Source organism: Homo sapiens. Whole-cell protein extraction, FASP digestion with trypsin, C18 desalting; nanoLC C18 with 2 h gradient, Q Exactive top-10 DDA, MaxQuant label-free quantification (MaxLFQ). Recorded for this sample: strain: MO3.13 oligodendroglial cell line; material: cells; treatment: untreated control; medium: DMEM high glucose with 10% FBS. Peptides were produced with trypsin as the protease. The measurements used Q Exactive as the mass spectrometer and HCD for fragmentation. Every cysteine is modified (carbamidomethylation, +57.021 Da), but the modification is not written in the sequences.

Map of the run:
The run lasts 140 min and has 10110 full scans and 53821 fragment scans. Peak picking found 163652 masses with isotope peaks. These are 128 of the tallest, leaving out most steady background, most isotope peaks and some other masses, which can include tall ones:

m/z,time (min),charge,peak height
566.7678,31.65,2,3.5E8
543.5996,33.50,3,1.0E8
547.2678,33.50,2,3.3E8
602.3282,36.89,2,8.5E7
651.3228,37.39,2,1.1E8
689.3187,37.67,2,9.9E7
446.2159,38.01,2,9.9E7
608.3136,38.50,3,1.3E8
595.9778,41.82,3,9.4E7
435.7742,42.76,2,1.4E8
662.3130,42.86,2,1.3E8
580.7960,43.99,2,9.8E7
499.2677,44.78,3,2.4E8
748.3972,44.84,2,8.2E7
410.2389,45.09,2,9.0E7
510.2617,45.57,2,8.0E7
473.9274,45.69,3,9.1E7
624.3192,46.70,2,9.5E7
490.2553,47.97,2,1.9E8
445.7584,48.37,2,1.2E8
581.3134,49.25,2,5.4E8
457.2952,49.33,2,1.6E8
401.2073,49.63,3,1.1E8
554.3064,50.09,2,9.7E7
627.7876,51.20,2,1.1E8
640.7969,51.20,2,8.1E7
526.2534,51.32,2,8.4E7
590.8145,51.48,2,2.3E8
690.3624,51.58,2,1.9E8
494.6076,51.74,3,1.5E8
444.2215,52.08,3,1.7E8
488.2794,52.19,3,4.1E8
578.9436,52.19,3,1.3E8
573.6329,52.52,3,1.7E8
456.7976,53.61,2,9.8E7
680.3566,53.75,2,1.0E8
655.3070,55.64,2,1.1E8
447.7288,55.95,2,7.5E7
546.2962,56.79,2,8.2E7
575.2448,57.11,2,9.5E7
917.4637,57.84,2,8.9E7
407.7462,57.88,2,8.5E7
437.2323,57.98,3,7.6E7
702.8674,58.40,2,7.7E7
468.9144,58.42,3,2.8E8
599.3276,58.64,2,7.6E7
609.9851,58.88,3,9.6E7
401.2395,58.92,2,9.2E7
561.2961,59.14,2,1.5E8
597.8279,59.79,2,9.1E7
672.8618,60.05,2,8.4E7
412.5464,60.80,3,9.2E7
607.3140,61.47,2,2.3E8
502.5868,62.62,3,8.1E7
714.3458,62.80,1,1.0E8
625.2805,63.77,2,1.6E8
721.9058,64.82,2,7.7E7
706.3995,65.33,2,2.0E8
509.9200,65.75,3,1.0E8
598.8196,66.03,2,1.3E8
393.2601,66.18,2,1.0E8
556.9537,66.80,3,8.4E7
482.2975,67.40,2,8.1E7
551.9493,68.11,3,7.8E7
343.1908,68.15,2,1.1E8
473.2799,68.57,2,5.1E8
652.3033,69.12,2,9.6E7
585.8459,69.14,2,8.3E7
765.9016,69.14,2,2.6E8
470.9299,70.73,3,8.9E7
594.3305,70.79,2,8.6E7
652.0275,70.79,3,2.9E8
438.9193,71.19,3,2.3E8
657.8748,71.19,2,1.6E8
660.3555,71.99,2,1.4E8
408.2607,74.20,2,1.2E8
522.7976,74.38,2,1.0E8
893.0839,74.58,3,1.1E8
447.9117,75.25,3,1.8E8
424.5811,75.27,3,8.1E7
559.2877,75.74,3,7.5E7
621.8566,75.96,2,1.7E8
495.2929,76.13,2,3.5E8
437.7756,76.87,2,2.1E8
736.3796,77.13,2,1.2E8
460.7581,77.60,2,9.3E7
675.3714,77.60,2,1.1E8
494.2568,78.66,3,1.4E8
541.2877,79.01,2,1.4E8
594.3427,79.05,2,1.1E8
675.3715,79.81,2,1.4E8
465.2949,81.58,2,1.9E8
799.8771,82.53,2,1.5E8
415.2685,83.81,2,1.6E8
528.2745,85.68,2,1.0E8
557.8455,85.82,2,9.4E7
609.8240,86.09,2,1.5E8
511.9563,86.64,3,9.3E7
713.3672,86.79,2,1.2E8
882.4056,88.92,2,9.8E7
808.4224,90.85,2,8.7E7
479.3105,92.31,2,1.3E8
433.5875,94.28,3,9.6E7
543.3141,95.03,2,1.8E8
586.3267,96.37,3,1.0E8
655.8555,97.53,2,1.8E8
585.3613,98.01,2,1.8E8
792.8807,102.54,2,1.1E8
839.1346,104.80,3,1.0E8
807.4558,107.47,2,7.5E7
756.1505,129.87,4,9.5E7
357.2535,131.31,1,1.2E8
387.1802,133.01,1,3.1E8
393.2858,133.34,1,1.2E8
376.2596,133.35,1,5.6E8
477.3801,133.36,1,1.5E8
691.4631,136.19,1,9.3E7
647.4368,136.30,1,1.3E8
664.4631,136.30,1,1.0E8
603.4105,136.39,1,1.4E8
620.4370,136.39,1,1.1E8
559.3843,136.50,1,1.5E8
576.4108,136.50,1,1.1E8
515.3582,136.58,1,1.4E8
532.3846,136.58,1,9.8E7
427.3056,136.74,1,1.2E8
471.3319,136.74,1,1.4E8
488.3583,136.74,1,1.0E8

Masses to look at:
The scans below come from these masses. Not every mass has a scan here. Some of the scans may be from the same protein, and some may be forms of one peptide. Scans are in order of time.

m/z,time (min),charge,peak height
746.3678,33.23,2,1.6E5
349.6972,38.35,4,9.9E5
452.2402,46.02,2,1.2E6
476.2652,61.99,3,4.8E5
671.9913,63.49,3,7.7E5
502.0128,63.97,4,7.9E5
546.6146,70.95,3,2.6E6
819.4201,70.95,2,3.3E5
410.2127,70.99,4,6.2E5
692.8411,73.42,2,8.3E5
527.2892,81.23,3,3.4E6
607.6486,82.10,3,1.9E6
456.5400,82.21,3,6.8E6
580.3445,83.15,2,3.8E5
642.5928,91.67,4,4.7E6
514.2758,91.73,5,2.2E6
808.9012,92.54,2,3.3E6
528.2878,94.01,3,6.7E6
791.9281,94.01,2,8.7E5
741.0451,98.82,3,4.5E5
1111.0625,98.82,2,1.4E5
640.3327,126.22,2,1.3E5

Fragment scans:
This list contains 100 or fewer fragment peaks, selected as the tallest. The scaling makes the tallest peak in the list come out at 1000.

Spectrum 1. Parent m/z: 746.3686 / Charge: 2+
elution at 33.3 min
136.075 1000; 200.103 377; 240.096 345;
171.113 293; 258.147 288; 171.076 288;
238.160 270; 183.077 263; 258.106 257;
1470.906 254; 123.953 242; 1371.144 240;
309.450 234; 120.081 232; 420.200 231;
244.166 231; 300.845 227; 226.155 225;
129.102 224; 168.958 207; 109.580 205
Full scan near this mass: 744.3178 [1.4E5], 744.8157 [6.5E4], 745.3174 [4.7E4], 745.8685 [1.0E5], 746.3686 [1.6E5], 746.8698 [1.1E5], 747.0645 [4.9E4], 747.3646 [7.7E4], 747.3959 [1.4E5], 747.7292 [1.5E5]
Annotation:
258.147,b2
244.166,y2
226.155,y2-H2O
129.102,y1-H2O
Proposed peptide: KEPSSCTCLKGPK
ID confidence: about even, 60%

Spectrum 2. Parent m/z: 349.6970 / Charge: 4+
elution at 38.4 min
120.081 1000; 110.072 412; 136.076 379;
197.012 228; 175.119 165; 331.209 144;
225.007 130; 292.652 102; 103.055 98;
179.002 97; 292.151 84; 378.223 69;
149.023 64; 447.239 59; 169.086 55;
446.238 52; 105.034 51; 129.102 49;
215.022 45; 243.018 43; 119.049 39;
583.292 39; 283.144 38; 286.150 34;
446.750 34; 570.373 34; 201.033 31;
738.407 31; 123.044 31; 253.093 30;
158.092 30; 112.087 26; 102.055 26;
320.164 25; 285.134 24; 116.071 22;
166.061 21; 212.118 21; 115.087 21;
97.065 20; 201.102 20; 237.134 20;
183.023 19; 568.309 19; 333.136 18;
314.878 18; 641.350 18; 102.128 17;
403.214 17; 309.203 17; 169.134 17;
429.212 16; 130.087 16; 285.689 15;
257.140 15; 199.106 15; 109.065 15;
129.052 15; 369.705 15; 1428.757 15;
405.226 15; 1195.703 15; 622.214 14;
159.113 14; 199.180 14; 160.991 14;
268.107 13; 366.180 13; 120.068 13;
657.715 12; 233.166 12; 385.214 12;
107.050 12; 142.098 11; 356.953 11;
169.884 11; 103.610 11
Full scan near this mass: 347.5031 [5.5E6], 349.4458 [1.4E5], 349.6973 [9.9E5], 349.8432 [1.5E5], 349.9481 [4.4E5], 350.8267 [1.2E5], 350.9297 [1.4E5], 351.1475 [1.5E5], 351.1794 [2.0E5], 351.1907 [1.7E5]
Annotation:
120.081,imm F
110.072,imm H
175.119,y1
378.223,y6(2+)
446.750,y7(2+)
738.407,b7
158.092,y1-NH3
112.087,imm R-NH3
237.134,internal VH
568.309,y10(2+)
641.350,b6
403.214,y3
369.705,b7(2+)
233.166,a2
Proposed peptide: IFGSVHPVRPMR
ID confidence: almost certain, 98%

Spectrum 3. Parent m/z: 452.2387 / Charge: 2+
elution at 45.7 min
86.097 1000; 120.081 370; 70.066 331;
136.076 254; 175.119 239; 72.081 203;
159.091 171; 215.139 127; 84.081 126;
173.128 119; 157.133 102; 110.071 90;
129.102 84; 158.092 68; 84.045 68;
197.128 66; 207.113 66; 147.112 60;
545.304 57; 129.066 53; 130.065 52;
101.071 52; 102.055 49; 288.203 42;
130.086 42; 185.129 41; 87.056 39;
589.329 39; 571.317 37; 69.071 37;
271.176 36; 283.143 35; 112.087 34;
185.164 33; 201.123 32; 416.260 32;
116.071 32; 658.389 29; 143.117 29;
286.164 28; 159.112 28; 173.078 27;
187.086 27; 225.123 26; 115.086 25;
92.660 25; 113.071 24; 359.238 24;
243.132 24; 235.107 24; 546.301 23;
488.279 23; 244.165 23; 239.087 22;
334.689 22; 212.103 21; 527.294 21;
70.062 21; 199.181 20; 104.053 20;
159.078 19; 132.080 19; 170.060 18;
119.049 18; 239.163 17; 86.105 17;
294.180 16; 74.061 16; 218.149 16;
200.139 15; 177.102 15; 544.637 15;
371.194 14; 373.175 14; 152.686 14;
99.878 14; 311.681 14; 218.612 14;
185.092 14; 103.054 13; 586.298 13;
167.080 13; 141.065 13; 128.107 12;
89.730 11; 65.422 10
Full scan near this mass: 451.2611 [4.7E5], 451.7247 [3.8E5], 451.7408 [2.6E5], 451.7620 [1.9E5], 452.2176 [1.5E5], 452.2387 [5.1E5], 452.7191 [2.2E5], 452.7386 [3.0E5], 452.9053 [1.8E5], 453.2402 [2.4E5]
Annotation:
86.097,imm L/I
175.119,y1
159.091,imm W
158.092,y1-NH3
84.045,imm E-H2O
129.066,b2
101.071,a2
102.055,imm E
288.203,y2
589.329,y5
571.317,y5-H2O
271.176,y2-NH3
112.087,imm R-NH3
286.164,y5-H2O(2+)
359.238,y3
488.279,y4
74.061,imm T
Proposed peptide: AGWTEALR
ID confidence: almost certain, 99%

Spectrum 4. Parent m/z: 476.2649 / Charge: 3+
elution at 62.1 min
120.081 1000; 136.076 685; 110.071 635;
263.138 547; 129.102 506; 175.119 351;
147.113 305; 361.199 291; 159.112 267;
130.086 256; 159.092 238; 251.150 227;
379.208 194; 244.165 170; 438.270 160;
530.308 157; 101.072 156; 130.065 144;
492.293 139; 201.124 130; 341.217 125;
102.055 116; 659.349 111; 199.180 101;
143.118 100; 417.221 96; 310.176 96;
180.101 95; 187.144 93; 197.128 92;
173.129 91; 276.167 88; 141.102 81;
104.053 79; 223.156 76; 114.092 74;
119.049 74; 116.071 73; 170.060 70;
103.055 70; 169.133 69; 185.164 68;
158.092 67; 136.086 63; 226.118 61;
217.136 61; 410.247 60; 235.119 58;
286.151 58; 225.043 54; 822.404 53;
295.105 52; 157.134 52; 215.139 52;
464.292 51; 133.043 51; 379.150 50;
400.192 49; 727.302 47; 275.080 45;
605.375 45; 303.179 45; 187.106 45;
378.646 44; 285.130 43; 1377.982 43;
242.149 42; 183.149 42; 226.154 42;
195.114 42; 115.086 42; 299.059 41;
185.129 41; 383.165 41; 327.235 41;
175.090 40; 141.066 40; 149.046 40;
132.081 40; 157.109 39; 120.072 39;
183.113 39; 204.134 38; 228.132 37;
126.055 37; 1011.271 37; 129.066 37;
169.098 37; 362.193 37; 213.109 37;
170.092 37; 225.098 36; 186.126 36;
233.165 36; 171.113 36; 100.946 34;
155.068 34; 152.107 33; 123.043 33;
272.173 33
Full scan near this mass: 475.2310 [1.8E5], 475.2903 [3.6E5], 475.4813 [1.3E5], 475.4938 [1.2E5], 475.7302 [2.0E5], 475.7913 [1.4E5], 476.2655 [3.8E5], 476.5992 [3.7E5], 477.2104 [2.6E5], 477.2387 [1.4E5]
Annotation:
136.076,imm Y
110.071,imm H
175.119,y1
361.199,b3-H2O
251.150,b2
379.208,b3
530.308,y4
101.072,imm Q
492.293,b4
102.055,imm E
659.349,y5
417.221,y3
223.156,a2
158.092,y1-NH3
286.151,y2-NH3
822.404,y6
400.192,y3-NH3
605.375,b5
303.179,y2
157.109,y1-H2O
Proposed peptide: HLQIIYEINQR
ID confidence: almost certain, 99%

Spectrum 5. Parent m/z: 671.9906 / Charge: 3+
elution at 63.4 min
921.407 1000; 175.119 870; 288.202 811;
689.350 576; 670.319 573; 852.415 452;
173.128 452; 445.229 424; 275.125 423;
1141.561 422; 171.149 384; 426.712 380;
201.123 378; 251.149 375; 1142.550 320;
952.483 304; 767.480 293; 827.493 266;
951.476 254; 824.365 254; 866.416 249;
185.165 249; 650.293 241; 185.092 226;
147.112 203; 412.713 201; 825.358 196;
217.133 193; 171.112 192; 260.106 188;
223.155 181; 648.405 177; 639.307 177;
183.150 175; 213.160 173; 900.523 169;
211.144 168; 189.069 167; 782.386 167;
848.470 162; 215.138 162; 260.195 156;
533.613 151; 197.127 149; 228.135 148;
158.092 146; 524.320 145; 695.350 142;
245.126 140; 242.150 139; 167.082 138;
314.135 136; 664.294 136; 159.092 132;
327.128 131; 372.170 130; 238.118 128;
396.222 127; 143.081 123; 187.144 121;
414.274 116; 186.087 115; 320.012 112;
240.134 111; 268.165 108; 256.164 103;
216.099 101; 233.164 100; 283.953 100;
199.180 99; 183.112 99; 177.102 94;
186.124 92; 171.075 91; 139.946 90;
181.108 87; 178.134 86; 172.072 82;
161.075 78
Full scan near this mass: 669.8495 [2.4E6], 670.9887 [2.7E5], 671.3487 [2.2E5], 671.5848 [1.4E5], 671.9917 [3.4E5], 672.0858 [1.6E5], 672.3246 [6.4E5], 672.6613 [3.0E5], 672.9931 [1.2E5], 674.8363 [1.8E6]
Annotation:
921.407,y8
175.119,y1
288.202,y2
689.350,b6
852.415,b7
445.229,b4
275.125,b2
426.712,b7(2+)
952.483,b8 M+1
951.476,b8
824.365,y7
650.293,y5
158.092,y1-NH3
242.150,internal VAA
314.135,b3-H2O
240.134,internal AAP
268.165,internal GIP
Proposed peptide: HHGIPFYVAAPSSSCDLR
ID confidence: almost certain, 99%

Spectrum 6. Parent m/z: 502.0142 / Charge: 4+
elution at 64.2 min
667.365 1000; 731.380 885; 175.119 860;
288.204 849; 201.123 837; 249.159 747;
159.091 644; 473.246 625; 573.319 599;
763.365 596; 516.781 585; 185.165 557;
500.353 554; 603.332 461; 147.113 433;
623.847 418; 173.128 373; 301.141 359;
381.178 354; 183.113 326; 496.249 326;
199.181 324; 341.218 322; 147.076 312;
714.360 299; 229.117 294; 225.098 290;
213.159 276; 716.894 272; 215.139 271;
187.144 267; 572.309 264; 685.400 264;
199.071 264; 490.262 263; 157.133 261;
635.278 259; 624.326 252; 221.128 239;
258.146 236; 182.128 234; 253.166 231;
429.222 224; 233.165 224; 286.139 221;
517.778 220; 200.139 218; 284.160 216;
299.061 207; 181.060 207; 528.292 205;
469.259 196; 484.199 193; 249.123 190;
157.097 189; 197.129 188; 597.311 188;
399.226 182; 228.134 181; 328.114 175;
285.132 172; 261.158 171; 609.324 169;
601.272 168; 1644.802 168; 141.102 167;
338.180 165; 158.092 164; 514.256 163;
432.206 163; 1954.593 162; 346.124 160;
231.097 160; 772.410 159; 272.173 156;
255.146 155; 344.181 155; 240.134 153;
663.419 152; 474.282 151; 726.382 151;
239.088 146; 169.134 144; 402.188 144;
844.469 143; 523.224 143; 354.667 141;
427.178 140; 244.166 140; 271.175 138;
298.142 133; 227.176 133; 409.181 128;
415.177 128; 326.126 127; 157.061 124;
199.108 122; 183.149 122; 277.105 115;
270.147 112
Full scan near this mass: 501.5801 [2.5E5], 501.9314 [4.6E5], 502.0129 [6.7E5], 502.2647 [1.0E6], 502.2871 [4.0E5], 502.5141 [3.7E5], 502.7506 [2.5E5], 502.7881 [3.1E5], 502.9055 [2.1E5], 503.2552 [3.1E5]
Annotation:
667.365,y11(2+)
175.119,y1
573.319,y9(2+)
763.365,y6
516.781,y8(2+)
623.847,y10(2+)
716.894,y12(2+)
328.114,b3-H2O
285.132,y4(2+)
158.092,y1-NH3
432.206,y3
346.124,b3
772.410,y13-NH3(2+)
272.173,y2
255.146,y2-NH3
427.178,b4-H2O
415.177,y3-NH3
Proposed peptide: EDTVQVSTLLRPPHCPR
ID confidence: almost certain, 99%

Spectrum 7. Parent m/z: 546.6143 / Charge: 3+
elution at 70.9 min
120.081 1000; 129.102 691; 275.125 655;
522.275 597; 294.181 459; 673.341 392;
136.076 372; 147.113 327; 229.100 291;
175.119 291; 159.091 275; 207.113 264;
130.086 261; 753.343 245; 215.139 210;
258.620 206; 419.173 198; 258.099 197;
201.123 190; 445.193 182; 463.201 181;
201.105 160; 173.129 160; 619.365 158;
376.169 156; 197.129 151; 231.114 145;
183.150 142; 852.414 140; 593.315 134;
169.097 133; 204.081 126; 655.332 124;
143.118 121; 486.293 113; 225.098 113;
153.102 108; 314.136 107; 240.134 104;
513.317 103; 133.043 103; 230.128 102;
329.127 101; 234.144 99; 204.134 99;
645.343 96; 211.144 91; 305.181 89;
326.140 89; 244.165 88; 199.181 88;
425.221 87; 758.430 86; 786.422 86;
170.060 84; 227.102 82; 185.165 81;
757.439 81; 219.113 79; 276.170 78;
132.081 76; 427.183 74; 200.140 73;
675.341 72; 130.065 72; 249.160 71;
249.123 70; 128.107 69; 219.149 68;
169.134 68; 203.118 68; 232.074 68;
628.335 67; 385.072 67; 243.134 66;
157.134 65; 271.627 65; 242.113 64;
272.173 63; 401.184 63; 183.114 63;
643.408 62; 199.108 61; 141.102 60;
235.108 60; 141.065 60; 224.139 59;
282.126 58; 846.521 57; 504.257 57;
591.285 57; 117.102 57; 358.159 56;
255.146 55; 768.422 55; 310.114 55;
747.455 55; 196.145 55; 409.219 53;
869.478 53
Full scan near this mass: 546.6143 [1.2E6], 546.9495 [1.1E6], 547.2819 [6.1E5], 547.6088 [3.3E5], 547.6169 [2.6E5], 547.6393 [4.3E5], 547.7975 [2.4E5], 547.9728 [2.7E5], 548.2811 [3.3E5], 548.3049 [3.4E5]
Annotation:
120.081,imm F
129.102,y1-H2O
275.125,b2
522.275,y4
294.181,y2
673.341,b6
147.113,y1
130.086,y1-NH3
753.343,y6
445.193,b4-H2O
463.201,b4
376.169,internal PMF
852.414,y7
593.315,y5
655.332,b6-H2O
133.043,imm C(cam)
329.127,internal CAP
645.343,a6
425.221,y3
758.430,a7
786.422,b7
276.170,y2-H2O
271.627,b5-H2O(2+)
768.422,b7-H2O
Proposed peptide: HHSTPLIVCAPMFK
ID confidence: almost certain, 99%

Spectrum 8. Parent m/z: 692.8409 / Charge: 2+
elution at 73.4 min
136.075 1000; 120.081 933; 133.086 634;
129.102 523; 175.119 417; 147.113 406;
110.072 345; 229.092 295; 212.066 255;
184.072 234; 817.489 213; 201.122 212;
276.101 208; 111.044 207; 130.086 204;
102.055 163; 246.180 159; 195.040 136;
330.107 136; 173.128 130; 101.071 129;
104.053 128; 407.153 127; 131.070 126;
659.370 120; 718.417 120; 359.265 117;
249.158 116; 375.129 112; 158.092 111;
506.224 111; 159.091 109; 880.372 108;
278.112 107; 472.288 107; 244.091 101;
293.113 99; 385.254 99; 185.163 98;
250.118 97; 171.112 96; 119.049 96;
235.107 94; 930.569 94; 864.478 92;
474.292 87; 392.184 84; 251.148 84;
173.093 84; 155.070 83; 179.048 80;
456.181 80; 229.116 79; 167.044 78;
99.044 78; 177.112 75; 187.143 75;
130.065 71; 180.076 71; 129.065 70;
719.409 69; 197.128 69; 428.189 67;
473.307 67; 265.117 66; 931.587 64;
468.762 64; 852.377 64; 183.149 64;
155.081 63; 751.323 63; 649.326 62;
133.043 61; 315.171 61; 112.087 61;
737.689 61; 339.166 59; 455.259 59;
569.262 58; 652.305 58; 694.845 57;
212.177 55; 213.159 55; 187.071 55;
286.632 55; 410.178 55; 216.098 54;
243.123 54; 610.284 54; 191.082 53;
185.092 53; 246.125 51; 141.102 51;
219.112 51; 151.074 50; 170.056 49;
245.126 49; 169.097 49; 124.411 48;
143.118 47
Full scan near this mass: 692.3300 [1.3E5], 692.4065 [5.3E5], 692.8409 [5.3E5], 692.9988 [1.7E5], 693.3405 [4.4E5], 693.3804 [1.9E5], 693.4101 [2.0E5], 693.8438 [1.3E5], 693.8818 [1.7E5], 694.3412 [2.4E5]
Annotation:
136.075,imm Y
129.102,y1-H2O
147.113,y1
229.092,b2
212.066,b2-NH3
130.086,y1-NH3
102.055,imm E
246.180,y2
407.153,internal NYE
359.265,y3
375.129,b3-NH3
506.224,internal NYID
864.478,y7
474.292,y4
392.184,internal YID
Proposed peptide: NNYENYIDIVK
ID confidence: almost certain, 99%

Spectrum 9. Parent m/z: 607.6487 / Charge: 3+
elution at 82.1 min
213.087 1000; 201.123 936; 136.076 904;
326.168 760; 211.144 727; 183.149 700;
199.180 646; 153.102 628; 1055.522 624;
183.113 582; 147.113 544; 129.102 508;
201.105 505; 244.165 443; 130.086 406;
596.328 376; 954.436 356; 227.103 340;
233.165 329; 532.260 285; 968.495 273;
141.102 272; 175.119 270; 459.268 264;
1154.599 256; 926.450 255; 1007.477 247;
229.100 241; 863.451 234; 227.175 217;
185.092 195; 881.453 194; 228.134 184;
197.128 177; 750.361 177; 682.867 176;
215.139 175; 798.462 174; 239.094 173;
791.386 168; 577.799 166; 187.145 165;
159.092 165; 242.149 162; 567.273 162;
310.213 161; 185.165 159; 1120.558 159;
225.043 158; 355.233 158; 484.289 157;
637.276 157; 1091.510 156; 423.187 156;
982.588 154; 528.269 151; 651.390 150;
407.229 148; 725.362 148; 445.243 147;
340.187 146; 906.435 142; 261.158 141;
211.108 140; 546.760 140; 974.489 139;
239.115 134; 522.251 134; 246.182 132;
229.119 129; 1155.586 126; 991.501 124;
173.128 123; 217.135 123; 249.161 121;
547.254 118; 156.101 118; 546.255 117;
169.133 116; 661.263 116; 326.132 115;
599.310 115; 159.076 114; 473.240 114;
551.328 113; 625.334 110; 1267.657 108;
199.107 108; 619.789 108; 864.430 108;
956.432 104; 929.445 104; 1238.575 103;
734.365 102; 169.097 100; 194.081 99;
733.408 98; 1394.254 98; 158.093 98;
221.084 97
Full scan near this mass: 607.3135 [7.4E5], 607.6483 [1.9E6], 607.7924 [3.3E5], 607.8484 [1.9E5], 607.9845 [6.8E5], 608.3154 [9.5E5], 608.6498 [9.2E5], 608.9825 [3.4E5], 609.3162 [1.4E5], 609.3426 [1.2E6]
Annotation:
201.123,a2
326.168,b3
1055.522,y10
596.328,y5
968.495,y9
175.119,y1
459.268,y4
1154.599,y11
863.451,y8-H2O
881.453,y8
682.867,y13(2+)
577.799,y11(2+)
310.213,internal PLV
528.269,y10(2+)
725.362,y6
211.108,b2-H2O
229.119,b2
625.334,y12-H2O(2+)
1267.657,y12
864.430,y8-NH3
158.093,y1-NH3
Proposed peptide: DIPMPLVSSGVEHGNLR
ID confidence: almost certain, 99%

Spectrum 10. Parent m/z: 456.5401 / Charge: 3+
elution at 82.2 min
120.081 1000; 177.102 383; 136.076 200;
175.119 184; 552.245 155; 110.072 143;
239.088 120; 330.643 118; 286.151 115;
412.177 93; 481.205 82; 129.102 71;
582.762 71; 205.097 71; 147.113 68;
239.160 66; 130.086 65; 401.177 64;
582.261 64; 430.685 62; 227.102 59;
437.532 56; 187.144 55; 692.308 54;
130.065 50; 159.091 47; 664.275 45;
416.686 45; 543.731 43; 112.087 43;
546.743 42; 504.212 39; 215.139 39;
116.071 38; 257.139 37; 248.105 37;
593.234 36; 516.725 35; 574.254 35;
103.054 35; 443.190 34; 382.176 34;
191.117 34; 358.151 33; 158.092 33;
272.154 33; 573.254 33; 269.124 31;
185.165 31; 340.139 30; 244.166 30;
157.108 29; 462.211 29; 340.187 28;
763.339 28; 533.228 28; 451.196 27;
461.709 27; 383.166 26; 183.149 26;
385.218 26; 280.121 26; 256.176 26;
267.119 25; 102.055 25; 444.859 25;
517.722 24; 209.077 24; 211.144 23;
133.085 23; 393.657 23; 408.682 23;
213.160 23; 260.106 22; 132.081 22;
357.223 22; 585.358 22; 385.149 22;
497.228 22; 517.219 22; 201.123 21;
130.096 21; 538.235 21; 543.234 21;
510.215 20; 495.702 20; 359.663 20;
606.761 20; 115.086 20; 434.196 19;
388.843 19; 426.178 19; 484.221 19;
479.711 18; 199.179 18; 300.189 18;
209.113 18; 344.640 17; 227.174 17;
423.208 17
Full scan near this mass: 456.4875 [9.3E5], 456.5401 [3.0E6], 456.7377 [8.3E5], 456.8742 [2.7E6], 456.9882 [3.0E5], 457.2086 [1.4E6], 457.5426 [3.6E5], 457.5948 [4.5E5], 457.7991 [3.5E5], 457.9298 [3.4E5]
Annotation: no assignments
Proposed peptide: unassigned

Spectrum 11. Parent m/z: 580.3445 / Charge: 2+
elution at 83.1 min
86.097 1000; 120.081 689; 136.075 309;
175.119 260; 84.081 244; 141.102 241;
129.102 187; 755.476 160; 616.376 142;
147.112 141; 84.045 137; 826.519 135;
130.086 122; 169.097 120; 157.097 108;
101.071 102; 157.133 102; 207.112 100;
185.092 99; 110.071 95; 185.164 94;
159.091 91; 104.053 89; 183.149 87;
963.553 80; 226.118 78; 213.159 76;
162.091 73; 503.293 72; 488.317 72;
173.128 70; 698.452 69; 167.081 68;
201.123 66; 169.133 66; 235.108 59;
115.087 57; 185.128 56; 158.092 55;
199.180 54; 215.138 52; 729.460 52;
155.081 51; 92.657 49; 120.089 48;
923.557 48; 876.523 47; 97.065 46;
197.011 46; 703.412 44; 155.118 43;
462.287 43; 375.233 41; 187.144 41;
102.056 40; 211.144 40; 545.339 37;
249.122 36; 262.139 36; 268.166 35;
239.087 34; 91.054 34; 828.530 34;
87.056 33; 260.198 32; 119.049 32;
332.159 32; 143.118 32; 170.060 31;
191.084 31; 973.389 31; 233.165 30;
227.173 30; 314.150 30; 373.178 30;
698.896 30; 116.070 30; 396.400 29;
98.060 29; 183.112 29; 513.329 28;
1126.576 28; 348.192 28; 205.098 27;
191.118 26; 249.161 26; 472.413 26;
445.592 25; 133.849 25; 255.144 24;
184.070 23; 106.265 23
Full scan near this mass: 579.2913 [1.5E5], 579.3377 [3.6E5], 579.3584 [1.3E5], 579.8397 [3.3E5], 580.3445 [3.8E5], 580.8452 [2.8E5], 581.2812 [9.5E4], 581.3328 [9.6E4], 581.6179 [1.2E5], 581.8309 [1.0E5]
Annotation:
86.097,imm L/I
120.081,imm F
175.119,y1
616.376,y5
84.045,imm Q-NH3
101.071,imm Q
963.553,y8
503.293,y4
169.133,a2
158.092,y1-NH3
729.460,y6
876.523,y7
348.192,internal SFL
Proposed peptide: VPSFLITQVR
ID confidence: almost certain, 99%
Probable co-eluting peptide: FSPAGPILSIR (2+, m/z 579.34): b2 235.108, b3 332.159, y3 375.233, y4 488.317, y6 698.452, y7 755.476

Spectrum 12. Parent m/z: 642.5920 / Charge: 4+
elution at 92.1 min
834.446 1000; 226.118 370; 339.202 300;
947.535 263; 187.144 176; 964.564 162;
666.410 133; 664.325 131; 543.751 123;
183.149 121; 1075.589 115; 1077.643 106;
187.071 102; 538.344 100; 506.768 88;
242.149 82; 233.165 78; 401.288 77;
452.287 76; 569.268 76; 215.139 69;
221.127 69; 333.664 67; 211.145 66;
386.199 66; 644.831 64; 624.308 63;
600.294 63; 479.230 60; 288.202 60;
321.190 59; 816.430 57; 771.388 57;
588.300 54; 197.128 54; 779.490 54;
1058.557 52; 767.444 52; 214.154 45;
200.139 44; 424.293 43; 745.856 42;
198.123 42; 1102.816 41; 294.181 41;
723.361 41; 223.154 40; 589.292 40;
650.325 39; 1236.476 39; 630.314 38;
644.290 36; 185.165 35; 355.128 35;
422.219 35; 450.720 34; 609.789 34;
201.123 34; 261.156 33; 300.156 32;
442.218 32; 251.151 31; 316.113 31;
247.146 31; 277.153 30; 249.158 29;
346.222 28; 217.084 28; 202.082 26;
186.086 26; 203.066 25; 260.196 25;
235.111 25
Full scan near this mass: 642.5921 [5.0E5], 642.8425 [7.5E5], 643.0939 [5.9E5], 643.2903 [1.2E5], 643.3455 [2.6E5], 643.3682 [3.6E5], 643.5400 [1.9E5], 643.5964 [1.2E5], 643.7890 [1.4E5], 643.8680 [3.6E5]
Annotation:
947.535,y8-NH3
964.564,y8
666.410,y5
664.325,b12(2+)
543.751,b10(2+)
1077.643,y9
187.071,b2
538.344,y4
401.288,y3
569.268,b5
333.664,b6(2+)
600.294,b11(2+)
479.230,b9(2+)
288.202,y2
779.490,y6
745.856,b13(2+)
450.720,b8(2+)
300.156,internal GEL
316.113,b3
Proposed peptide: DAEPRPPHGELQYLGQIQHILR
ID confidence: almost certain, 99%

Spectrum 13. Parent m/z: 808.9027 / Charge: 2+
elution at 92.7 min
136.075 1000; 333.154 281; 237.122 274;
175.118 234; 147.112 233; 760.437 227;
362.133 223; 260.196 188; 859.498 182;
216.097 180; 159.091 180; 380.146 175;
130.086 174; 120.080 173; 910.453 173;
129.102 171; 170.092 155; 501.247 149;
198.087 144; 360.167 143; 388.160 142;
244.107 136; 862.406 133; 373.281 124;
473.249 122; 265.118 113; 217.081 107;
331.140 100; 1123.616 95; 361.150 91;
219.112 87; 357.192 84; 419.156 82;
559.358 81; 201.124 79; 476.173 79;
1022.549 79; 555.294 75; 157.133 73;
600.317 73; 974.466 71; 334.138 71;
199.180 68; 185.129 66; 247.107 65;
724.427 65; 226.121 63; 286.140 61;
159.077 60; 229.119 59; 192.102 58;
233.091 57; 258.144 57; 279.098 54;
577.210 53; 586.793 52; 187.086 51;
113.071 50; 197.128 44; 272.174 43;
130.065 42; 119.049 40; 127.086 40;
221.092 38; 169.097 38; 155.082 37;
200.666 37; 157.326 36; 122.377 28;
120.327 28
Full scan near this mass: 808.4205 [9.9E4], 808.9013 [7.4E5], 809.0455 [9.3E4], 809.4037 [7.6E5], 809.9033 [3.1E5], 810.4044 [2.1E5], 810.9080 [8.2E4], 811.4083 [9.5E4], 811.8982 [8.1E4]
Annotation:
136.075,imm Y
147.112,y1
760.437,y7
362.133,internal TYD-H2O
260.196,y2
859.498,y8
216.097,b3
159.091,imm W
380.146,internal TYD
130.086,y1-NH3
129.102,y1-H2O
198.087,b3-H2O
388.160,internal GSGW
373.281,y3
331.140,internal SGW
1123.616,y10
361.150,b4-H2O
357.192,internal GWL
559.358,y4
476.173,b5-H2O
Proposed peptide: GGTYDTYVGSGWLIK
ID confidence: almost certain, 99%

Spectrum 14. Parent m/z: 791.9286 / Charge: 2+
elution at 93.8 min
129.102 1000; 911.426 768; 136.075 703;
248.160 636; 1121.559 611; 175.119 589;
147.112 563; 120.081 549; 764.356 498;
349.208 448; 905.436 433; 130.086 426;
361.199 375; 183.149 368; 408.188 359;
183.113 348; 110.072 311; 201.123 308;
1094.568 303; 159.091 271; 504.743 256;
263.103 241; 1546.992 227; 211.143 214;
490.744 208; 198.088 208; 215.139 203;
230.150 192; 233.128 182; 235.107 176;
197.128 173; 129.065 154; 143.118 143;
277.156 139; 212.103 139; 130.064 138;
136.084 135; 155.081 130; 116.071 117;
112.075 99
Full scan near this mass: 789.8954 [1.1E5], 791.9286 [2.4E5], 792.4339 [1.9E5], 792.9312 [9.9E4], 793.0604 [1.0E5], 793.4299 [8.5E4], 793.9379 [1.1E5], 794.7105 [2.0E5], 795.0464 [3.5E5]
Annotation:
129.102,y1-H2O
911.426,b7
136.075,imm Y
248.160,y2
1121.559,b9
147.112,y1
120.081,imm F
764.356,b6
349.208,y3
130.086,y1-NH3
183.149,internal PL-CO
183.113,internal SL-H2O
201.123,internal SL
504.743,b8(2+)
211.143,internal PL
215.139,internal LT
230.150,y2-H2O
197.128,internal LT-H2O
Proposed peptide: YSLRDEFPLLTTK
ID confidence: almost certain, 99%

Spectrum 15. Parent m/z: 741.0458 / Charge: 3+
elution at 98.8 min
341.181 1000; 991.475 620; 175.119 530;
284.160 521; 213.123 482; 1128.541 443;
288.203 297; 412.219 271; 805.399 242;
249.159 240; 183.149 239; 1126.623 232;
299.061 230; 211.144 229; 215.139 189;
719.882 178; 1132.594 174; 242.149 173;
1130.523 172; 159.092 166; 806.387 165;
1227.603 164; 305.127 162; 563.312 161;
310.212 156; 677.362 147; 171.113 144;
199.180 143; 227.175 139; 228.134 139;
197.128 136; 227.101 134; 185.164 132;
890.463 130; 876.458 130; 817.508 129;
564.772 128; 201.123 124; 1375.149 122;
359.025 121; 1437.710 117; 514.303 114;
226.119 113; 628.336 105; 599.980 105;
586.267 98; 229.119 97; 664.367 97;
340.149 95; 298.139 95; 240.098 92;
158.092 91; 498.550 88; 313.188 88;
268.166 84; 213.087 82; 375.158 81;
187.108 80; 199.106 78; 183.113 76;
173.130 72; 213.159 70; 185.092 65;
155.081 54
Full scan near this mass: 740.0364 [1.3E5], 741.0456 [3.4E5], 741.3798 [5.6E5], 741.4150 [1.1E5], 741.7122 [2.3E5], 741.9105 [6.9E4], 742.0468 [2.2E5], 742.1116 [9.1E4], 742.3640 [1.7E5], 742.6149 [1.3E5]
Annotation:
341.181,b4
991.475,y7
175.119,y1
284.160,b3
213.123,b2
1128.541,y8
288.203,y2
412.219,b5
805.399,y6
183.149,internal PL-CO
211.144,internal PL
242.149,internal QL
159.092,imm W
1227.603,y9
310.212,internal PLV
171.113,internal VA
228.134,internal VAG
227.101,internal EP
185.164,internal LV-CO
564.772,y8(2+)
628.336,y5-NH3
158.092,y1-NH3
313.188,a4
187.108,internal VS
199.106,internal EP-CO
213.159,internal LV
Proposed peptide: [Acetyl]-AVAGAVSGEPLVHWCTQQLR
ID confidence: almost certain, 99%

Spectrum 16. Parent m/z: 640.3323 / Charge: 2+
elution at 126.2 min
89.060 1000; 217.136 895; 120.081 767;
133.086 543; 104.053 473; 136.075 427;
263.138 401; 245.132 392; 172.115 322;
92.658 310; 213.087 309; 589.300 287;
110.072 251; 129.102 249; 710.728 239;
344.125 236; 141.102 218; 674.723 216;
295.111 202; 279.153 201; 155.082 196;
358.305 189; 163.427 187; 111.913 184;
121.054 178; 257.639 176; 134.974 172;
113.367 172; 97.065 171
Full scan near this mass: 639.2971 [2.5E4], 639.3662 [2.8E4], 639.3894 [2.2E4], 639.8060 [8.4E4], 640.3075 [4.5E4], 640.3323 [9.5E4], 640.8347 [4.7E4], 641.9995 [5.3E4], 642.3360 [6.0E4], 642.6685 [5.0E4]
Annotation:
217.136,a2
120.081,imm F
104.053,imm M
245.132,b2
589.300,y5
129.102,y1-H2O
344.125,internal PDM
Proposed peptide: MIIWFPDMVK
ID confidence: about even, 60%

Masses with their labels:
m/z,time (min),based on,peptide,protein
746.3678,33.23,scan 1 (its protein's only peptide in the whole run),KEPSSCTCLKGPK (uncertain),"SLC39A8, if the peptide is right (rests on one peptide)"
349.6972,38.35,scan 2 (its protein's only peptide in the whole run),IFGSVHPVRPMR,PTX3 (rests on one peptide)
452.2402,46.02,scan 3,AGWTEALR,YRDC
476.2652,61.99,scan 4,HLQIIYEINQR,PYGM
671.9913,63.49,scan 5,HHGIPFYVAAPSSSCDLR,MRI1
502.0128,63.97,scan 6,EDTVQVSTLLRPPHCPR,FKBP10
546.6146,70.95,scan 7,HHSTPLIVCAPMFK,EIF2B2
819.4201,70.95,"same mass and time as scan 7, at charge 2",HHSTPLIVCAPMFK,EIF2B2
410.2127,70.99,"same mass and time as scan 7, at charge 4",HHSTPLIVCAPMFK,EIF2B2
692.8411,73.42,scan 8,NNYENYIDIVK,NOL9
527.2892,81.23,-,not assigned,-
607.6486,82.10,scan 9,DIPMPLVSSGVEHGNLR,ELP3
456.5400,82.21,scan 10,not assigned,-
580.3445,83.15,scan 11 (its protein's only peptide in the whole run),VPSFLITQVR,ARHGAP28 (rests on one peptide)
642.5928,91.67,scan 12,DAEPRPPHGELQYLGQIQHILR,TYMS
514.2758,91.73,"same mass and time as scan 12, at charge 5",DAEPRPPHGELQYLGQIQHILR,TYMS
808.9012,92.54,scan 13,GGTYDTYVGSGWLIK,FKBP10
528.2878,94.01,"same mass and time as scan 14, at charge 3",YSLRDEFPLLTTK,TYMS
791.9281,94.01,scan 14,YSLRDEFPLLTTK,TYMS
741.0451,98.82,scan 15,[Acetyl]-AVAGAVSGEPLVHWCTQQLR,TRIP4
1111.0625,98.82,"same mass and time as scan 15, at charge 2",[Acetyl]-AVAGAVSGEPLVHWCTQQLR,TRIP4
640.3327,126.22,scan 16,MIIWFPDMVK (uncertain),"NDN, if the peptide is right"

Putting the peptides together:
- Scans 6 and 13: 2 peptides of Peptidyl-prolyl cis-trans isomerase FKBP10 (FKBP10, Q96AY3). These scans cover residues 153-169 and 198-212 of its 582 residues.
- Scans 12 and 14: 2 peptides of Thymidylate synthase (TYMS, P04818). These scans cover residues 21-42 and 65-77 of its 313 residues.